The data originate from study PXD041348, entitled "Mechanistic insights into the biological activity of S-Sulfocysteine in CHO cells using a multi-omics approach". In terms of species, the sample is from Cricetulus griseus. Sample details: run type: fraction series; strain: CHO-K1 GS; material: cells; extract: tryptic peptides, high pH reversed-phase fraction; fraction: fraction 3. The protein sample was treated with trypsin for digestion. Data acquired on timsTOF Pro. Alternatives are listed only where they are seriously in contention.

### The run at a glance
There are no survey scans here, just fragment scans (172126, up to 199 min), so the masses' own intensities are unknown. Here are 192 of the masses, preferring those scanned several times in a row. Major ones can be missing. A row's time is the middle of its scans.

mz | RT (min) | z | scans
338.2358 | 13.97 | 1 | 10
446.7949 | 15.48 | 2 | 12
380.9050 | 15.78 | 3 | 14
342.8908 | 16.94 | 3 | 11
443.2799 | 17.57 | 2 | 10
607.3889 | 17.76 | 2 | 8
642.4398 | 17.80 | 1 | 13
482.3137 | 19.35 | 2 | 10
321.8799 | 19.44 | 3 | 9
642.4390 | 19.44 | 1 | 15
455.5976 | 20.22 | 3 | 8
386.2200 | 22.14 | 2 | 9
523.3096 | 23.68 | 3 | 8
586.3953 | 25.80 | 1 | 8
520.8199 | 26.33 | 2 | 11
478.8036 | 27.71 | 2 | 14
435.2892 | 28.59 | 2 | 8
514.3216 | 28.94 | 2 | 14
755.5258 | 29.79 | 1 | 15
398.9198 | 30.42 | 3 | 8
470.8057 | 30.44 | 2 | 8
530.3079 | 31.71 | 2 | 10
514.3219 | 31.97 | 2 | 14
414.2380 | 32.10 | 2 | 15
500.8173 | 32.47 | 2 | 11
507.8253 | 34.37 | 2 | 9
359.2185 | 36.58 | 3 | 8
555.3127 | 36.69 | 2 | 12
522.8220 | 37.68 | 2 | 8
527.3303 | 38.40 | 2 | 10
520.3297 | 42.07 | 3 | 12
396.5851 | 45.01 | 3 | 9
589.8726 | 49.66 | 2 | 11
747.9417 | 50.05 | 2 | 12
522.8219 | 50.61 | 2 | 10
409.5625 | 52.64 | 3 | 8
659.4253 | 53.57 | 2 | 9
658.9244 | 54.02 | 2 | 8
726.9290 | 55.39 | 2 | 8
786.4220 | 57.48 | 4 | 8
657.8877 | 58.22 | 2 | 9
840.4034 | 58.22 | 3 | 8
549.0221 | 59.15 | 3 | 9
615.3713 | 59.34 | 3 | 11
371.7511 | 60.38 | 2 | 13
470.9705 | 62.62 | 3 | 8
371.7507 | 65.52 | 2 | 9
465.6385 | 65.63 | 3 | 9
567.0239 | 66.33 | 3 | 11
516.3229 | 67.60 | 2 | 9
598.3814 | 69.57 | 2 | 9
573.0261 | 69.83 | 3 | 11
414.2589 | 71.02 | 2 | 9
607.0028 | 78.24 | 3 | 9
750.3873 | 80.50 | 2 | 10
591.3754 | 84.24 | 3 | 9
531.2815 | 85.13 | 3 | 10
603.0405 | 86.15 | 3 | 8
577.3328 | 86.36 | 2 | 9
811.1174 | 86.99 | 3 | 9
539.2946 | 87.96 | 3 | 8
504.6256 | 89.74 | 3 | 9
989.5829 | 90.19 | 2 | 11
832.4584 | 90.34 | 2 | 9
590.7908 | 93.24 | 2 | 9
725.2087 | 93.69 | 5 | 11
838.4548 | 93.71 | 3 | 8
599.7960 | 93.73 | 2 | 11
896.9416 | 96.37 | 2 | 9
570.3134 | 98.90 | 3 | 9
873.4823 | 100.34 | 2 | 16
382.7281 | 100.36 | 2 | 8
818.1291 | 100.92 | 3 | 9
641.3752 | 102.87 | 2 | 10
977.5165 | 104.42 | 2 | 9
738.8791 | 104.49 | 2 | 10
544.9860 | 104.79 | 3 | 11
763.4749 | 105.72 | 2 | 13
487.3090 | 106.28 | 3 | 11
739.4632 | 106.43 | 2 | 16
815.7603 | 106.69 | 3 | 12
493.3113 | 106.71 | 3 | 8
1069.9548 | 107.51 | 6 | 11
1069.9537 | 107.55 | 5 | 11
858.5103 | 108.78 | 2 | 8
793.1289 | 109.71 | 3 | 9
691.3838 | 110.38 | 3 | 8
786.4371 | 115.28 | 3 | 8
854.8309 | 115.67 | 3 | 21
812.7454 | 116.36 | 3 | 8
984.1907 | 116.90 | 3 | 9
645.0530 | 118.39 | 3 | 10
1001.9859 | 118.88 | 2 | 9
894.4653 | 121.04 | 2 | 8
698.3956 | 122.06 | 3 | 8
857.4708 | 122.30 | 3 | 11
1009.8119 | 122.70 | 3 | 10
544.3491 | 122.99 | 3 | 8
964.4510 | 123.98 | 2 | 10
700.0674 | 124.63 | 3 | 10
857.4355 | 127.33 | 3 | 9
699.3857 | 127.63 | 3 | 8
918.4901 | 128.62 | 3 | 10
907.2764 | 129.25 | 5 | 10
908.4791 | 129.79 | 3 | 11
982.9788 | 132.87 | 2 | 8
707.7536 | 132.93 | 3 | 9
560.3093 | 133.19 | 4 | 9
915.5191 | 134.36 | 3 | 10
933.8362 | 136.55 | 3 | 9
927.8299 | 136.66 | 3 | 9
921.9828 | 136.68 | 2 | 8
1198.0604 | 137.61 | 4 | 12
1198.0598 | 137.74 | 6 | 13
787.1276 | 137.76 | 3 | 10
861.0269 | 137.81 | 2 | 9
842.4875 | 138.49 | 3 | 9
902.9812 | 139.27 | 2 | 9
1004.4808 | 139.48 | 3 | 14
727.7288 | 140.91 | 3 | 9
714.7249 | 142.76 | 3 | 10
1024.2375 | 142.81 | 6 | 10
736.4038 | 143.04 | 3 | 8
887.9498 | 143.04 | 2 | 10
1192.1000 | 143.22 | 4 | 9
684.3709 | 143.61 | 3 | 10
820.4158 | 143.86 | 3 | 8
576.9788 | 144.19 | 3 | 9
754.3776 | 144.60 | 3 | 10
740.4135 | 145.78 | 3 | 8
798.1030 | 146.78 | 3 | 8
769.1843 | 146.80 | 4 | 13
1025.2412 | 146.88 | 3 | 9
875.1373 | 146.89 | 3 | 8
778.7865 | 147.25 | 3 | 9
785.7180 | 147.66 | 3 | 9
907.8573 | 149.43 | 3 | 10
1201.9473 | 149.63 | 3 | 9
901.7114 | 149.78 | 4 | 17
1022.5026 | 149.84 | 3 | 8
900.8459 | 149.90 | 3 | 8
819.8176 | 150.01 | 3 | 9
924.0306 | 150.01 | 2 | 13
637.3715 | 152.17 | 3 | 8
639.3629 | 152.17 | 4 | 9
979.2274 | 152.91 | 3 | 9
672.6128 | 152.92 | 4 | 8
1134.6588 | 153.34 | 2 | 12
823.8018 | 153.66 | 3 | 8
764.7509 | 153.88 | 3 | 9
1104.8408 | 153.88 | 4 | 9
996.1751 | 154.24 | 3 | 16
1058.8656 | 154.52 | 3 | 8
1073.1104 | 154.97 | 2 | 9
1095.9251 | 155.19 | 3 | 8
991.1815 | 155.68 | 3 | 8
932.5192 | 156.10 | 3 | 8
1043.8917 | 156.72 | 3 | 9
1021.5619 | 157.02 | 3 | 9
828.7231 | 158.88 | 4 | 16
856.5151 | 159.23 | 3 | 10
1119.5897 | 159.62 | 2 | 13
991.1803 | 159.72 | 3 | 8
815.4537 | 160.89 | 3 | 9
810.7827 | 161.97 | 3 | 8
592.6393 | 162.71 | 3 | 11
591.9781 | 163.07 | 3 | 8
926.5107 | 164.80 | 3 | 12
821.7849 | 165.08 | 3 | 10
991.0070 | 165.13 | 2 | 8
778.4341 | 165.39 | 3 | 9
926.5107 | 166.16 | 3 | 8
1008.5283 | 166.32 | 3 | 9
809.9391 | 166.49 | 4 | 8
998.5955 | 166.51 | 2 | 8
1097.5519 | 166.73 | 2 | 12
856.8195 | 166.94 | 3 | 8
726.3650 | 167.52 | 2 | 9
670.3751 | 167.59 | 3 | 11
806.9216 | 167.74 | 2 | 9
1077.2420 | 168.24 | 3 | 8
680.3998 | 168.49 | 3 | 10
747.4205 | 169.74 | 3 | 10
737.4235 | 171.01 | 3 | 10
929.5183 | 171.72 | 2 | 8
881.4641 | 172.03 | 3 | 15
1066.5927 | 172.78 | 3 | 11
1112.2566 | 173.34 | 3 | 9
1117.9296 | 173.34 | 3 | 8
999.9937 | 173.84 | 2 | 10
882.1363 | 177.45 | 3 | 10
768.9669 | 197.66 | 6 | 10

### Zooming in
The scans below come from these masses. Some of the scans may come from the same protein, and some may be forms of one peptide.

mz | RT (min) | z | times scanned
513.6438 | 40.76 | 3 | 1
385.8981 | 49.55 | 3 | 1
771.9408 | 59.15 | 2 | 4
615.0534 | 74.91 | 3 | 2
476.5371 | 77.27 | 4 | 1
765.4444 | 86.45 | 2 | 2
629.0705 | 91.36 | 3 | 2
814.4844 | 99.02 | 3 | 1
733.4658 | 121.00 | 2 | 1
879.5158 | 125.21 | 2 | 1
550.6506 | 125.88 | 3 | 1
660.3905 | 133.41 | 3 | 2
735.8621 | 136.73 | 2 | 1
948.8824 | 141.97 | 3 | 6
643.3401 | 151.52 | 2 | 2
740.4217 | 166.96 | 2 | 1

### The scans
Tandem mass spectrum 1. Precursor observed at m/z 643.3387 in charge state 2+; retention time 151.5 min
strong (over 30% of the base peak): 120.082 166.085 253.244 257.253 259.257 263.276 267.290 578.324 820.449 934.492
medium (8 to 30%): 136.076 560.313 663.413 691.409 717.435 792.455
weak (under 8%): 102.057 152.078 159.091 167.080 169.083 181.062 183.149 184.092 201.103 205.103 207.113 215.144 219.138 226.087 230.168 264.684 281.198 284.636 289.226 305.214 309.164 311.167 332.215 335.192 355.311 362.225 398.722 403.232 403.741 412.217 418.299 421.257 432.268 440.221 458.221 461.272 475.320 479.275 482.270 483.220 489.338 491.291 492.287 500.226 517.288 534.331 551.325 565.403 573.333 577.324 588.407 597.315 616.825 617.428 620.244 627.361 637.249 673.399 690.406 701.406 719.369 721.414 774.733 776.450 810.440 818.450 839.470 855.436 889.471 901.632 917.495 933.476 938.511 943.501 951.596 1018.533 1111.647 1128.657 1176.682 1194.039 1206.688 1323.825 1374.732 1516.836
Ions assigned:
166.085: y1 +F
491.291: b1 +[TMTpro]-W
578.324: b2 +S
691.409: b3 +I
820.449: b4 +E
934.492: b5 +N
560.313: b2-H2O
673.399: b3-H2O
663.413: a3
792.455: a4
120.082: imm. F
159.091: imm. W
305.214: cleaved tag
Assignment: [TMTpro]-WSIENVSF
Probability: 98%
From: Nicotinamide phosphoribosyltransferase (H671_5g14874, A0A061I092)

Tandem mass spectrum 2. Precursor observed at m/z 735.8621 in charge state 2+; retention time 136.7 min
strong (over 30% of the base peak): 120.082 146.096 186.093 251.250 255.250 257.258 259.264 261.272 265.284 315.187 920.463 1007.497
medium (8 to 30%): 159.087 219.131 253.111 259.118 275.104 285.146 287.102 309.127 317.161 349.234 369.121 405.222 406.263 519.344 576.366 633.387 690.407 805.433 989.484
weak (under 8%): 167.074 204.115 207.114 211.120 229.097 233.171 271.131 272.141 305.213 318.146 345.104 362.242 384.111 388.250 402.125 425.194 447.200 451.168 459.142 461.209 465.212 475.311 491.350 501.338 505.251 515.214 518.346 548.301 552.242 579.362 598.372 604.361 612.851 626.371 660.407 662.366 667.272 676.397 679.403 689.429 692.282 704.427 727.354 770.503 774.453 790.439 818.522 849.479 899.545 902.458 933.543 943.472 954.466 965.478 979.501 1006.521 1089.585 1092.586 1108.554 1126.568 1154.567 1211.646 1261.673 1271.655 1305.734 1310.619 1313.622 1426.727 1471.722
Ions assigned: nothing assigned
Assignment: no peptide assigned

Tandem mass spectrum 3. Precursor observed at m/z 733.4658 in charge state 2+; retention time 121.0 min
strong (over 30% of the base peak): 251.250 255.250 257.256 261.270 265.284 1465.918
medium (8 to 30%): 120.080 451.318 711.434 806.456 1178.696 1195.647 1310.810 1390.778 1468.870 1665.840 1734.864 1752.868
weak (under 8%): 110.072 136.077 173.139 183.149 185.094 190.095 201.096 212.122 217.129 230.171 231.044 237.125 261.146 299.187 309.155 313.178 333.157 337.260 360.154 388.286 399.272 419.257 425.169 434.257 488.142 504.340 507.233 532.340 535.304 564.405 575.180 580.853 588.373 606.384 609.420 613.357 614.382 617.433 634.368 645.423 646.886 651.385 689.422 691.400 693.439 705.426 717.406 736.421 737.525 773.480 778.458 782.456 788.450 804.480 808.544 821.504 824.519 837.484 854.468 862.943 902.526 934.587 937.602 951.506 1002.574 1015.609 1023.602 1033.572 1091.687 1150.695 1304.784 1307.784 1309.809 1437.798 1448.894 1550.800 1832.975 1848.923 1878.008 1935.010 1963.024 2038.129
Ions assigned:
451.318: y1 +K[TMTpro]
564.405: y2 +L
693.439: y3 +E
821.504: y4 +Q
934.587: y5 +L
419.257: b1 +[TMTpro]-N
532.340: b2 +L
645.423: b3 +L
773.480: b4 +Q
902.526: b5 +E
1015.609: b6 +L
804.480: y4-NH3
504.340: a2
617.433: a3
1465.918: p
Assignment: [TMTpro]-NLLQELK[TMTpro]
Probability: 90%
From: Structural maintenance of chromosomes protein (Smc4, A0A8C2MZE3)
Further peaks fit a co-eluting peptide: [TMTpro]-K[TMTpro]AEPGSPDC[Carbamidomethyl]DSPLFLPYK[TMTpro], 4+, precursor 734.15. Ions: y2 614.382, y3 711.434, y4 824.519, b6 1178.696, b8 1390.778, b9 1550.800, b10 1665.840, b11 1752.868

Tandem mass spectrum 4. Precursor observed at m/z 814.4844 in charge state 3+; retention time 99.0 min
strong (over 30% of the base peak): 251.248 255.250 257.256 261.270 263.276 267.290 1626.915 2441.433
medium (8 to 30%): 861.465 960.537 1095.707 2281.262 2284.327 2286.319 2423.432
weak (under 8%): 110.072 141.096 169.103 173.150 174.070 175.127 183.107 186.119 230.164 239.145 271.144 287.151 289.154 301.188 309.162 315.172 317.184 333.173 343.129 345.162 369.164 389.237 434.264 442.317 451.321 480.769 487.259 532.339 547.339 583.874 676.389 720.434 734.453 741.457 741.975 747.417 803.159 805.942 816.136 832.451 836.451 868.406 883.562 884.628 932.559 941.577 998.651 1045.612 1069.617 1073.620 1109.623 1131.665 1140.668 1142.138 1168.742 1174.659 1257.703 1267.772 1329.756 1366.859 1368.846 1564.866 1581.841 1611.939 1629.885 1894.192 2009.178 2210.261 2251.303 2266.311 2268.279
Ions assigned:
451.321: y1 +K[TMTpro]
442.317: y2++ +K[TMTpro]
998.651: y3 +D
1095.707: y4 +P
583.874: y5++ +A
1267.772: y6 +T
1368.846: y7 +T
741.457: y8++ +I
434.264: b1 +[TMTpro]-E
547.339: b2 +L
676.389: b3 +E
747.417: b4 +A
861.465: b5 +N
960.537: b6 +V
1073.620: b7 +I
1174.659: b8 +T
1257.703: b9-H2O
2441.433: p
Assignment: [TMTpro]-ELEANVITTAPDK[TMTpro]K[TMTpro]
Probability: 90%
From: Structural maintenance of chromosomes protein (Smc4, A0A8C2MZE3)

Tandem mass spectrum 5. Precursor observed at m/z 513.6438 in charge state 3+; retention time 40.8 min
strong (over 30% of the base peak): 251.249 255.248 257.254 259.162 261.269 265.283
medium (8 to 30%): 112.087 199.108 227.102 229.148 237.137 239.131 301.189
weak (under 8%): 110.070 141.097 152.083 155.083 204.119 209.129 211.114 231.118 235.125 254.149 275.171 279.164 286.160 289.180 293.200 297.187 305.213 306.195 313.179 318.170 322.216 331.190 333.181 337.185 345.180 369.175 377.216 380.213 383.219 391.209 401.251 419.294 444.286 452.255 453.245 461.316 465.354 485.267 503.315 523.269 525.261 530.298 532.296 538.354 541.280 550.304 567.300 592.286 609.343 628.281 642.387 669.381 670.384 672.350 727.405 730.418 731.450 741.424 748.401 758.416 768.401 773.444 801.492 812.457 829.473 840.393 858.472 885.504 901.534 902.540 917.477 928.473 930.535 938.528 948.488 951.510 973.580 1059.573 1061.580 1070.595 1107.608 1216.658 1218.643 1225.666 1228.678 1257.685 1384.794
Ions assigned:
538.354: y2 +SK[TMTpro]
461.316: b1 +[TMTpro]-R
829.473: b5
930.535: b6 +T
1061.580: y8-NH3
670.384: b3-NH3
741.424: b4-NH3
812.457: b5-NH3
1070.595: b8-H2O
801.492: a5
902.540: a6
112.087: imm. R-NH3
305.213: cleaved tag
Assignment: [TMTpro]-RPEAATASK[TMTpro]
Probability: 90%
From: Alpha-taxilin (Txlna, G3H949)

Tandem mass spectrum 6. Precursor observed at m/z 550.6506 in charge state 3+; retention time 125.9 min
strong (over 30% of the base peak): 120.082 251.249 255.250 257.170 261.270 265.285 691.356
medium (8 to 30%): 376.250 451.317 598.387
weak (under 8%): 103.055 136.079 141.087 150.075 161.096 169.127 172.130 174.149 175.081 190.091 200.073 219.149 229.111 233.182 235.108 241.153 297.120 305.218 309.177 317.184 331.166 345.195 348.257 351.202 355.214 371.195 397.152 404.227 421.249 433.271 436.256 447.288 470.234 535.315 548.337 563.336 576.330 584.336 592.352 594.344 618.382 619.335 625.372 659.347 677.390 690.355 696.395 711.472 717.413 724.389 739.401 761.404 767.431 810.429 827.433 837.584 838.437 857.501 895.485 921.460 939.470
Ions assigned:
451.317: y1 +K[TMTpro]
598.387: y2 +F
711.472: y3 +I
376.250: b1 +[TMTpro]-A
447.288: b2 +A
576.330: b3 +E
691.356: b4 +D
939.470: b6 +FT
921.460: b6-H2O
348.257: a1
548.337: a3
120.082: imm. F
Assignment: [TMTpro]-AAEDFTIFK[TMTpro]
Probability: 99%
From: Cilia- and flagella-associated protein 36 (H671_1g2804, A0A061IJF6)

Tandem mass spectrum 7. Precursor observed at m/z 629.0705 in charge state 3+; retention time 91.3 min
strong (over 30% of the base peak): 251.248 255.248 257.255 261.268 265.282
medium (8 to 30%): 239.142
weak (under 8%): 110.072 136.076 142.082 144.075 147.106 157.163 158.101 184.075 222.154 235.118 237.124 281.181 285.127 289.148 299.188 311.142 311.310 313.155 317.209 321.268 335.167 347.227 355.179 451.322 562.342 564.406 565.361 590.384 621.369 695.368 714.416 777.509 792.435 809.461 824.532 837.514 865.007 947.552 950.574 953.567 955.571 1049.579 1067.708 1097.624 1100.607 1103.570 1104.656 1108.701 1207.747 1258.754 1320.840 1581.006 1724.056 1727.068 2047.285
Ions assigned:
451.322: y1 +K[TMTpro]
565.361: y2 +N
777.509: y4 +VI
1108.701: b4
1207.747: b5 +V
1320.840: b6 +I
Assignment: [TMTpro]-LK[TMTpro]EEVINK[TMTpro]
Probability: 90%
From: Cilia- and flagella-associated protein 36 (H671_1g2804, A0A061IJF6)

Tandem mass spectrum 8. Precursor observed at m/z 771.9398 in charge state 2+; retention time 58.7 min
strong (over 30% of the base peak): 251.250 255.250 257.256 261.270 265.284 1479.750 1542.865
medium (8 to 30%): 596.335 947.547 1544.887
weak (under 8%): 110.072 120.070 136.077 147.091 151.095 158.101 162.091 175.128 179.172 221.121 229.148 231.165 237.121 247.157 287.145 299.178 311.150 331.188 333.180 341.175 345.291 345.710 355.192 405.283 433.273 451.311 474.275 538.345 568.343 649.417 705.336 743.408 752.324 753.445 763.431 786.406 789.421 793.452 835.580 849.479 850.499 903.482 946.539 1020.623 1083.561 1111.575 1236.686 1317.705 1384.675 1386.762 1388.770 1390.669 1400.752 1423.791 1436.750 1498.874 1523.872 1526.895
Ions assigned:
451.311: y1 +K[TMTpro]
538.345: y2 +S
753.445: y4 +NT
850.499: y5 +P
947.547: y6 +P
474.275: y6++
433.273: b1 +[TMTpro]-Q
596.335: b2 +Y
405.283: a1
568.343: a2
763.431: p-NH3++
1542.865: p
136.077: imm. Y
Assignment: [TMTpro]-QYPPNTSK[TMTpro]
Probability: 90%
From: Nicotinamide phosphoribosyltransferase (H671_5g14874, A0A061I092)

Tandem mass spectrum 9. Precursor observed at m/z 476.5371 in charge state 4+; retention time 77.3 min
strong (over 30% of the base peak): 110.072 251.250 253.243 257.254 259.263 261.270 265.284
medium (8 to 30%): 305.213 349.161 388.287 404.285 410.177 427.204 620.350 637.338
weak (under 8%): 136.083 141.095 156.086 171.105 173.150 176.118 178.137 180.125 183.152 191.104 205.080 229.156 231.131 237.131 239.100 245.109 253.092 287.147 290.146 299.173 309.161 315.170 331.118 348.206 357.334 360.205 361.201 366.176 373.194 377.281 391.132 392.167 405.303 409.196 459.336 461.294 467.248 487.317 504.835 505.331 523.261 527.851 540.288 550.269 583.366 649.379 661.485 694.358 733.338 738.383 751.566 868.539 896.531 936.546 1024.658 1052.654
Ions assigned:
290.146: y2 +DR
427.204: y3 +H
540.288: y4 +I
637.338: y5 +P
738.383: y6 +T
404.285: b1 +[TMTpro]-V
505.331: b2 +T
620.350: b3 +D
1052.654: b4 +K[TMTpro]
583.366: b5++ +L
409.196: y3-H2O
410.177: y3-NH3
523.261: y4-NH3
487.317: b2-H2O
1024.658: a4
366.176: IHD internal
649.379: TDK[TMTpro] internal
110.072: imm. H
305.213: cleaved tag
Assignment: [TMTpro]-VTDK[TMTpro]LTPIHDR
Probability: 99%
From: Proteasome subunit beta (Psmb6, A0A3L7GMZ6)

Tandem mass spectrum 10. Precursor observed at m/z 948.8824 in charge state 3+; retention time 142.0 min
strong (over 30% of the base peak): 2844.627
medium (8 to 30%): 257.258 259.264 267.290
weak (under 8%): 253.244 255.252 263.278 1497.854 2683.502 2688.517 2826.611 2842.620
Ions assigned:
1497.854: b11
2844.627: p
Assignment: [TMTpro]-STEAPLIIRPDSGNPLDTVLK[TMTpro]
Probability: 60%
Runners-up: another sequence or form (prob. 40%)
From: Nicotinamide phosphoribosyltransferase (H671_5g14874, A0A061I092), if the peptide is right

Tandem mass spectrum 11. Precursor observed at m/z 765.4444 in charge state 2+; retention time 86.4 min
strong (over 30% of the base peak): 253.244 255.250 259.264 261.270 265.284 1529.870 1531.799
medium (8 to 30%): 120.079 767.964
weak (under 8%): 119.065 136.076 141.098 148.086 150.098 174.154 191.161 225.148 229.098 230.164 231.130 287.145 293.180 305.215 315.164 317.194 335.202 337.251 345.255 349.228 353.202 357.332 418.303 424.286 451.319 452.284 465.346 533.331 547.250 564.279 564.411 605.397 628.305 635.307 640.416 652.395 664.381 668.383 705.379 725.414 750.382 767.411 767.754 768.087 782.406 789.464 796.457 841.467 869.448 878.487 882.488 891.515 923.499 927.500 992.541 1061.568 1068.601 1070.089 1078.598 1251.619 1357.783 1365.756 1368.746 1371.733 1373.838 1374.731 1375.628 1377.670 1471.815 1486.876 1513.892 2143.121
Ions assigned:
451.319: y1 +K[TMTpro]
652.395: y3 +NS
882.488: y5 +TE
1078.598: y7 +PV
452.284: b1 +[TMTpro]-F
878.487: b5
992.541: b6 +N
1061.568: b7-H2O
424.286: a1
120.079: imm. F
305.215: cleaved tag
Assignment: [TMTpro]-FPVTENSK[TMTpro]
Probability: 90%
From: Nicotinamide phosphoribosyltransferase (H671_5g14874, A0A061I092)

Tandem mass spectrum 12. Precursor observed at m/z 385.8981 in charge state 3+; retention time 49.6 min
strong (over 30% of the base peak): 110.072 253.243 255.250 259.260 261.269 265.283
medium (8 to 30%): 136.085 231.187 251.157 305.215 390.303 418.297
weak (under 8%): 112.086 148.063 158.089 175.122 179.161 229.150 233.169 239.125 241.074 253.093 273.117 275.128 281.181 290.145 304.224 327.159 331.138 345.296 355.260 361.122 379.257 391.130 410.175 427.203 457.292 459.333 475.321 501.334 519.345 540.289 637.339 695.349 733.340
Relative to scan 9, this peptide measures about 747.45 Da lighter. Recurring here: scan 9's y2, y3, y4 and y5.
Ions assigned:
290.145: y2 +DR
427.203: y3 +H
540.289: y4 +I
637.339: y5 +P
418.297: b1 +[TMTpro]-L
519.345: b2 +T
273.117: y2-NH3
410.175: y3-NH3
501.334: b2-H2O
390.303: a1
110.072: imm. H
112.086: imm. R-NH3
305.215: cleaved tag
Assignment: [TMTpro]-LTPIHDR
Probability: 99%
From: Proteasome subunit beta (Psmb6, A0A3L7GMZ6)

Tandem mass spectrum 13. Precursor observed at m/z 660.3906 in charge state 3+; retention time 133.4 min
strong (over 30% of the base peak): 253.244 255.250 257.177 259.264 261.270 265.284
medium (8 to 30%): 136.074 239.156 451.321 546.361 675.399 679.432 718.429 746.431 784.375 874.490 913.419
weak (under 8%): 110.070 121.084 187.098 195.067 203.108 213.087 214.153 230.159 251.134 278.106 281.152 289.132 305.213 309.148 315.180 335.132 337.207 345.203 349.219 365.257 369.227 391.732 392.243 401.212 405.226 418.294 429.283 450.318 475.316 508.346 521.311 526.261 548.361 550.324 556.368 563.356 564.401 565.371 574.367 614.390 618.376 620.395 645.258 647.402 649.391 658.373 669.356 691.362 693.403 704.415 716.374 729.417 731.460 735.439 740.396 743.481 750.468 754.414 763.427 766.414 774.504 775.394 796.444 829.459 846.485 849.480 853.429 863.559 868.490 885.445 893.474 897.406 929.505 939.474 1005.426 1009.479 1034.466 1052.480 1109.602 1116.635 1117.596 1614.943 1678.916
Ions assigned:
451.321: y1 +K[TMTpro]
564.401: y2 +I
679.432: y3 +D
750.468: y4 +A
863.559: y5 +L
418.294: b1 +[TMTpro]-L
546.361: b2 +Q
675.399: b3 +E
746.431: b4 +A
874.490: b5 +Q
1116.635: b7 +LE
658.373: b3-NH3
729.417: b4-NH3
647.402: a3
305.213: cleaved tag
Assignment: [TMTpro]-LQEAQLELADIK[TMTpro]
Probability: 90%
From: Protein phosphatase 1 regulatory subunit (Ppp1r12b, A0A9J7G1B2)

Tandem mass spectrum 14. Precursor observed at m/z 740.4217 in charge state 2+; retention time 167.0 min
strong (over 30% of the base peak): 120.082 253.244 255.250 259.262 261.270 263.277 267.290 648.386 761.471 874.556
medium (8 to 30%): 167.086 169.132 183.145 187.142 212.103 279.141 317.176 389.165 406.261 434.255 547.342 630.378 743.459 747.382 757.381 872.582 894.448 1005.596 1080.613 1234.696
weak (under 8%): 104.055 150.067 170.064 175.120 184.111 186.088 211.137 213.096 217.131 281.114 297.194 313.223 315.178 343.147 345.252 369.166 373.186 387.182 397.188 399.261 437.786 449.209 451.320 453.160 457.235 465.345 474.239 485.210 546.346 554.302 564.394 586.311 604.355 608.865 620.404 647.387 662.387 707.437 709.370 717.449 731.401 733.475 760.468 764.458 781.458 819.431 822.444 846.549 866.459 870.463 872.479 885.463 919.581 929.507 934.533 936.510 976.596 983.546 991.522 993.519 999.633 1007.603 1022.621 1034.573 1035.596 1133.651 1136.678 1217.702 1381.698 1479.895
Ions assigned:
434.255: b1 +[TMTpro]-E
547.342: b2 +I
648.386: b3 +T
761.471: b4 +L
874.556: b5 +L
1005.596: b6 +M
1133.651: b7 +Q
1234.696: b8 +T
457.235: y4-H2O
630.378: b3-H2O
743.459: b4-H2O
406.261: a1
733.475: a4
373.186: LMQ internal
474.239: LMQT internal
Assignment: [TMTpro]-EITLLMQTLN
Probability: 99%
From: Alpha-taxilin (Txlna, G3H949)

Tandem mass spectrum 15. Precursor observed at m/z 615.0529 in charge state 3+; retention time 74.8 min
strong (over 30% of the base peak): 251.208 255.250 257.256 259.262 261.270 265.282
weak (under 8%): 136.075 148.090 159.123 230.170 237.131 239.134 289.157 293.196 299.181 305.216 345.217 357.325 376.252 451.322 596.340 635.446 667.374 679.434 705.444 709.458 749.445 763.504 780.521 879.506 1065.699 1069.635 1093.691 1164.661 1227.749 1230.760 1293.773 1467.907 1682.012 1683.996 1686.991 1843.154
Ions assigned:
451.322: y1 +K[TMTpro]
679.434: y3 +EV
1467.907: y8
376.252: b1 +[TMTpro]-A
1093.691: b5
1293.773: b7 +AE
1065.699: a5
1843.154: p
305.216: cleaved tag
Assignment: [TMTpro]-AGK[TMTpro]VEAEVK[TMTpro]
Probability: 90%
From: Structural maintenance of chromosomes protein (Smc4, A0A8C2MZE3)

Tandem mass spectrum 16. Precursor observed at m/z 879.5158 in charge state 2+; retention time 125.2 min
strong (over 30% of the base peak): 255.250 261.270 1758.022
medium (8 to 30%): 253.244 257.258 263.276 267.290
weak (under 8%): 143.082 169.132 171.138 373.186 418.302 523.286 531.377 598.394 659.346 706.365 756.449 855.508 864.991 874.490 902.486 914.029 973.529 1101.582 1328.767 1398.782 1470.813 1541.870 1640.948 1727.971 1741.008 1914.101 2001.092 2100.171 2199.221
Ions assigned:
598.394: y2 +FK[TMTpro]
756.449: y4 +SA
418.302: b1 +[TMTpro]-L
531.377: b2 +L
1758.022: p
Assignment: [TMTpro]-LLEENVSAFK[TMTpro]
Probability: 90%
From: Structural maintenance of chromosomes protein (Smc4, A0A8C2MZE3)
Further peaks fit a co-eluting peptide: [TMTpro]-SQDAPVAAGESVVSSVSVAAASDK[TMTpro]ADGK[TMTpro], 4+, precursor 879.73. Ions: b4 706.365, b6 902.486, b7 973.529, b9 1101.582, y7 1328.767, y10 1541.870, y11 1640.948, y12 1727.971, y16 2100.171

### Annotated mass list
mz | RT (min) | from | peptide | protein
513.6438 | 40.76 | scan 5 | [TMTpro]-RPEAATASK[TMTpro] | Txlna
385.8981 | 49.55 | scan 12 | [TMTpro]-LTPIHDR | Psmb6
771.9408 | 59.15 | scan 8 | [TMTpro]-QYPPNTSK[TMTpro] | Nicotinamide phosphoribosyltransferase (A0A061I092)
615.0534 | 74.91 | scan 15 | [TMTpro]-AGK[TMTpro]VEAEVK[TMTpro] | Smc4
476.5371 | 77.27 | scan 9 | [TMTpro]-VTDK[TMTpro]LTPIHDR | Psmb6
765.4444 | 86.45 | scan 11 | [TMTpro]-FPVTENSK[TMTpro] | Nicotinamide phosphoribosyltransferase (A0A061I092)
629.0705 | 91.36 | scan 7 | [TMTpro]-LK[TMTpro]EEVINK[TMTpro] | Cilia- and flagella-associated protein 36 (A0A061IJF6)
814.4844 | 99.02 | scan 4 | [TMTpro]-ELEANVITTAPDK[TMTpro]K[TMTpro] | Smc4
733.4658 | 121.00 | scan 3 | [TMTpro]-NLLQELK[TMTpro] | Smc4
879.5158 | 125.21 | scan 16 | [TMTpro]-LLEENVSAFK[TMTpro] | Smc4
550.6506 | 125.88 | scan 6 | [TMTpro]-AAEDFTIFK[TMTpro] | Cilia- and flagella-associated protein 36 (A0A061IJF6)
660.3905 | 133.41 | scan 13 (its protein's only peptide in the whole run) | [TMTpro]-LQEAQLELADIK[TMTpro] | Ppp1r12b (rests on one peptide)
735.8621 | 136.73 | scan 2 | not assigned | -
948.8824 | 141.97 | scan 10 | [TMTpro]-STEAPLIIRPDSGNPLDTVLK[TMTpro] (uncertain) | Nicotinamide phosphoribosyltransferase (A0A061I092), if the peptide is right
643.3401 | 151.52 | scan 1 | [TMTpro]-WSIENVSF | Nicotinamide phosphoribosyltransferase (A0A061I092)
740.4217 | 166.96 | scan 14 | [TMTpro]-EITLLMQTLN | Txlna

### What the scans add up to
- Scans 1, 8 and 11: 3 peptides of Nicotinamide phosphoribosyltransferase (H671_5g14874, A0A061I092). These scans cover residues 52-59, 359-366 and 400-407 of its 518 residues. Scan 10 may belong here too.
- Scans 3, 4, 15 and 16: 4 peptides of Structural maintenance of chromosomes protein (Smc4, A0A8C2MZE3). These scans cover residues 839-852, 856-865, 875-883 and 990-996 of its 1286 residues.
- Scans 5 and 14: 2 peptides of Alpha-taxilin (Txlna, G3H949). These scans cover residues 171-180 and 504-512 of its 557 residues.
- Scans 6 and 7: 2 peptides of Cilia- and flagella-associated protein 36 (H671_1g2804, A0A061IJF6). These scans cover residues 102-110 and 354-361 of its 361 residues.
- Scans 9 and 12: 2 peptides of Proteasome subunit beta (Psmb6, A0A3L7GMZ6). These scans cover residues 63-73 of its 238 residues.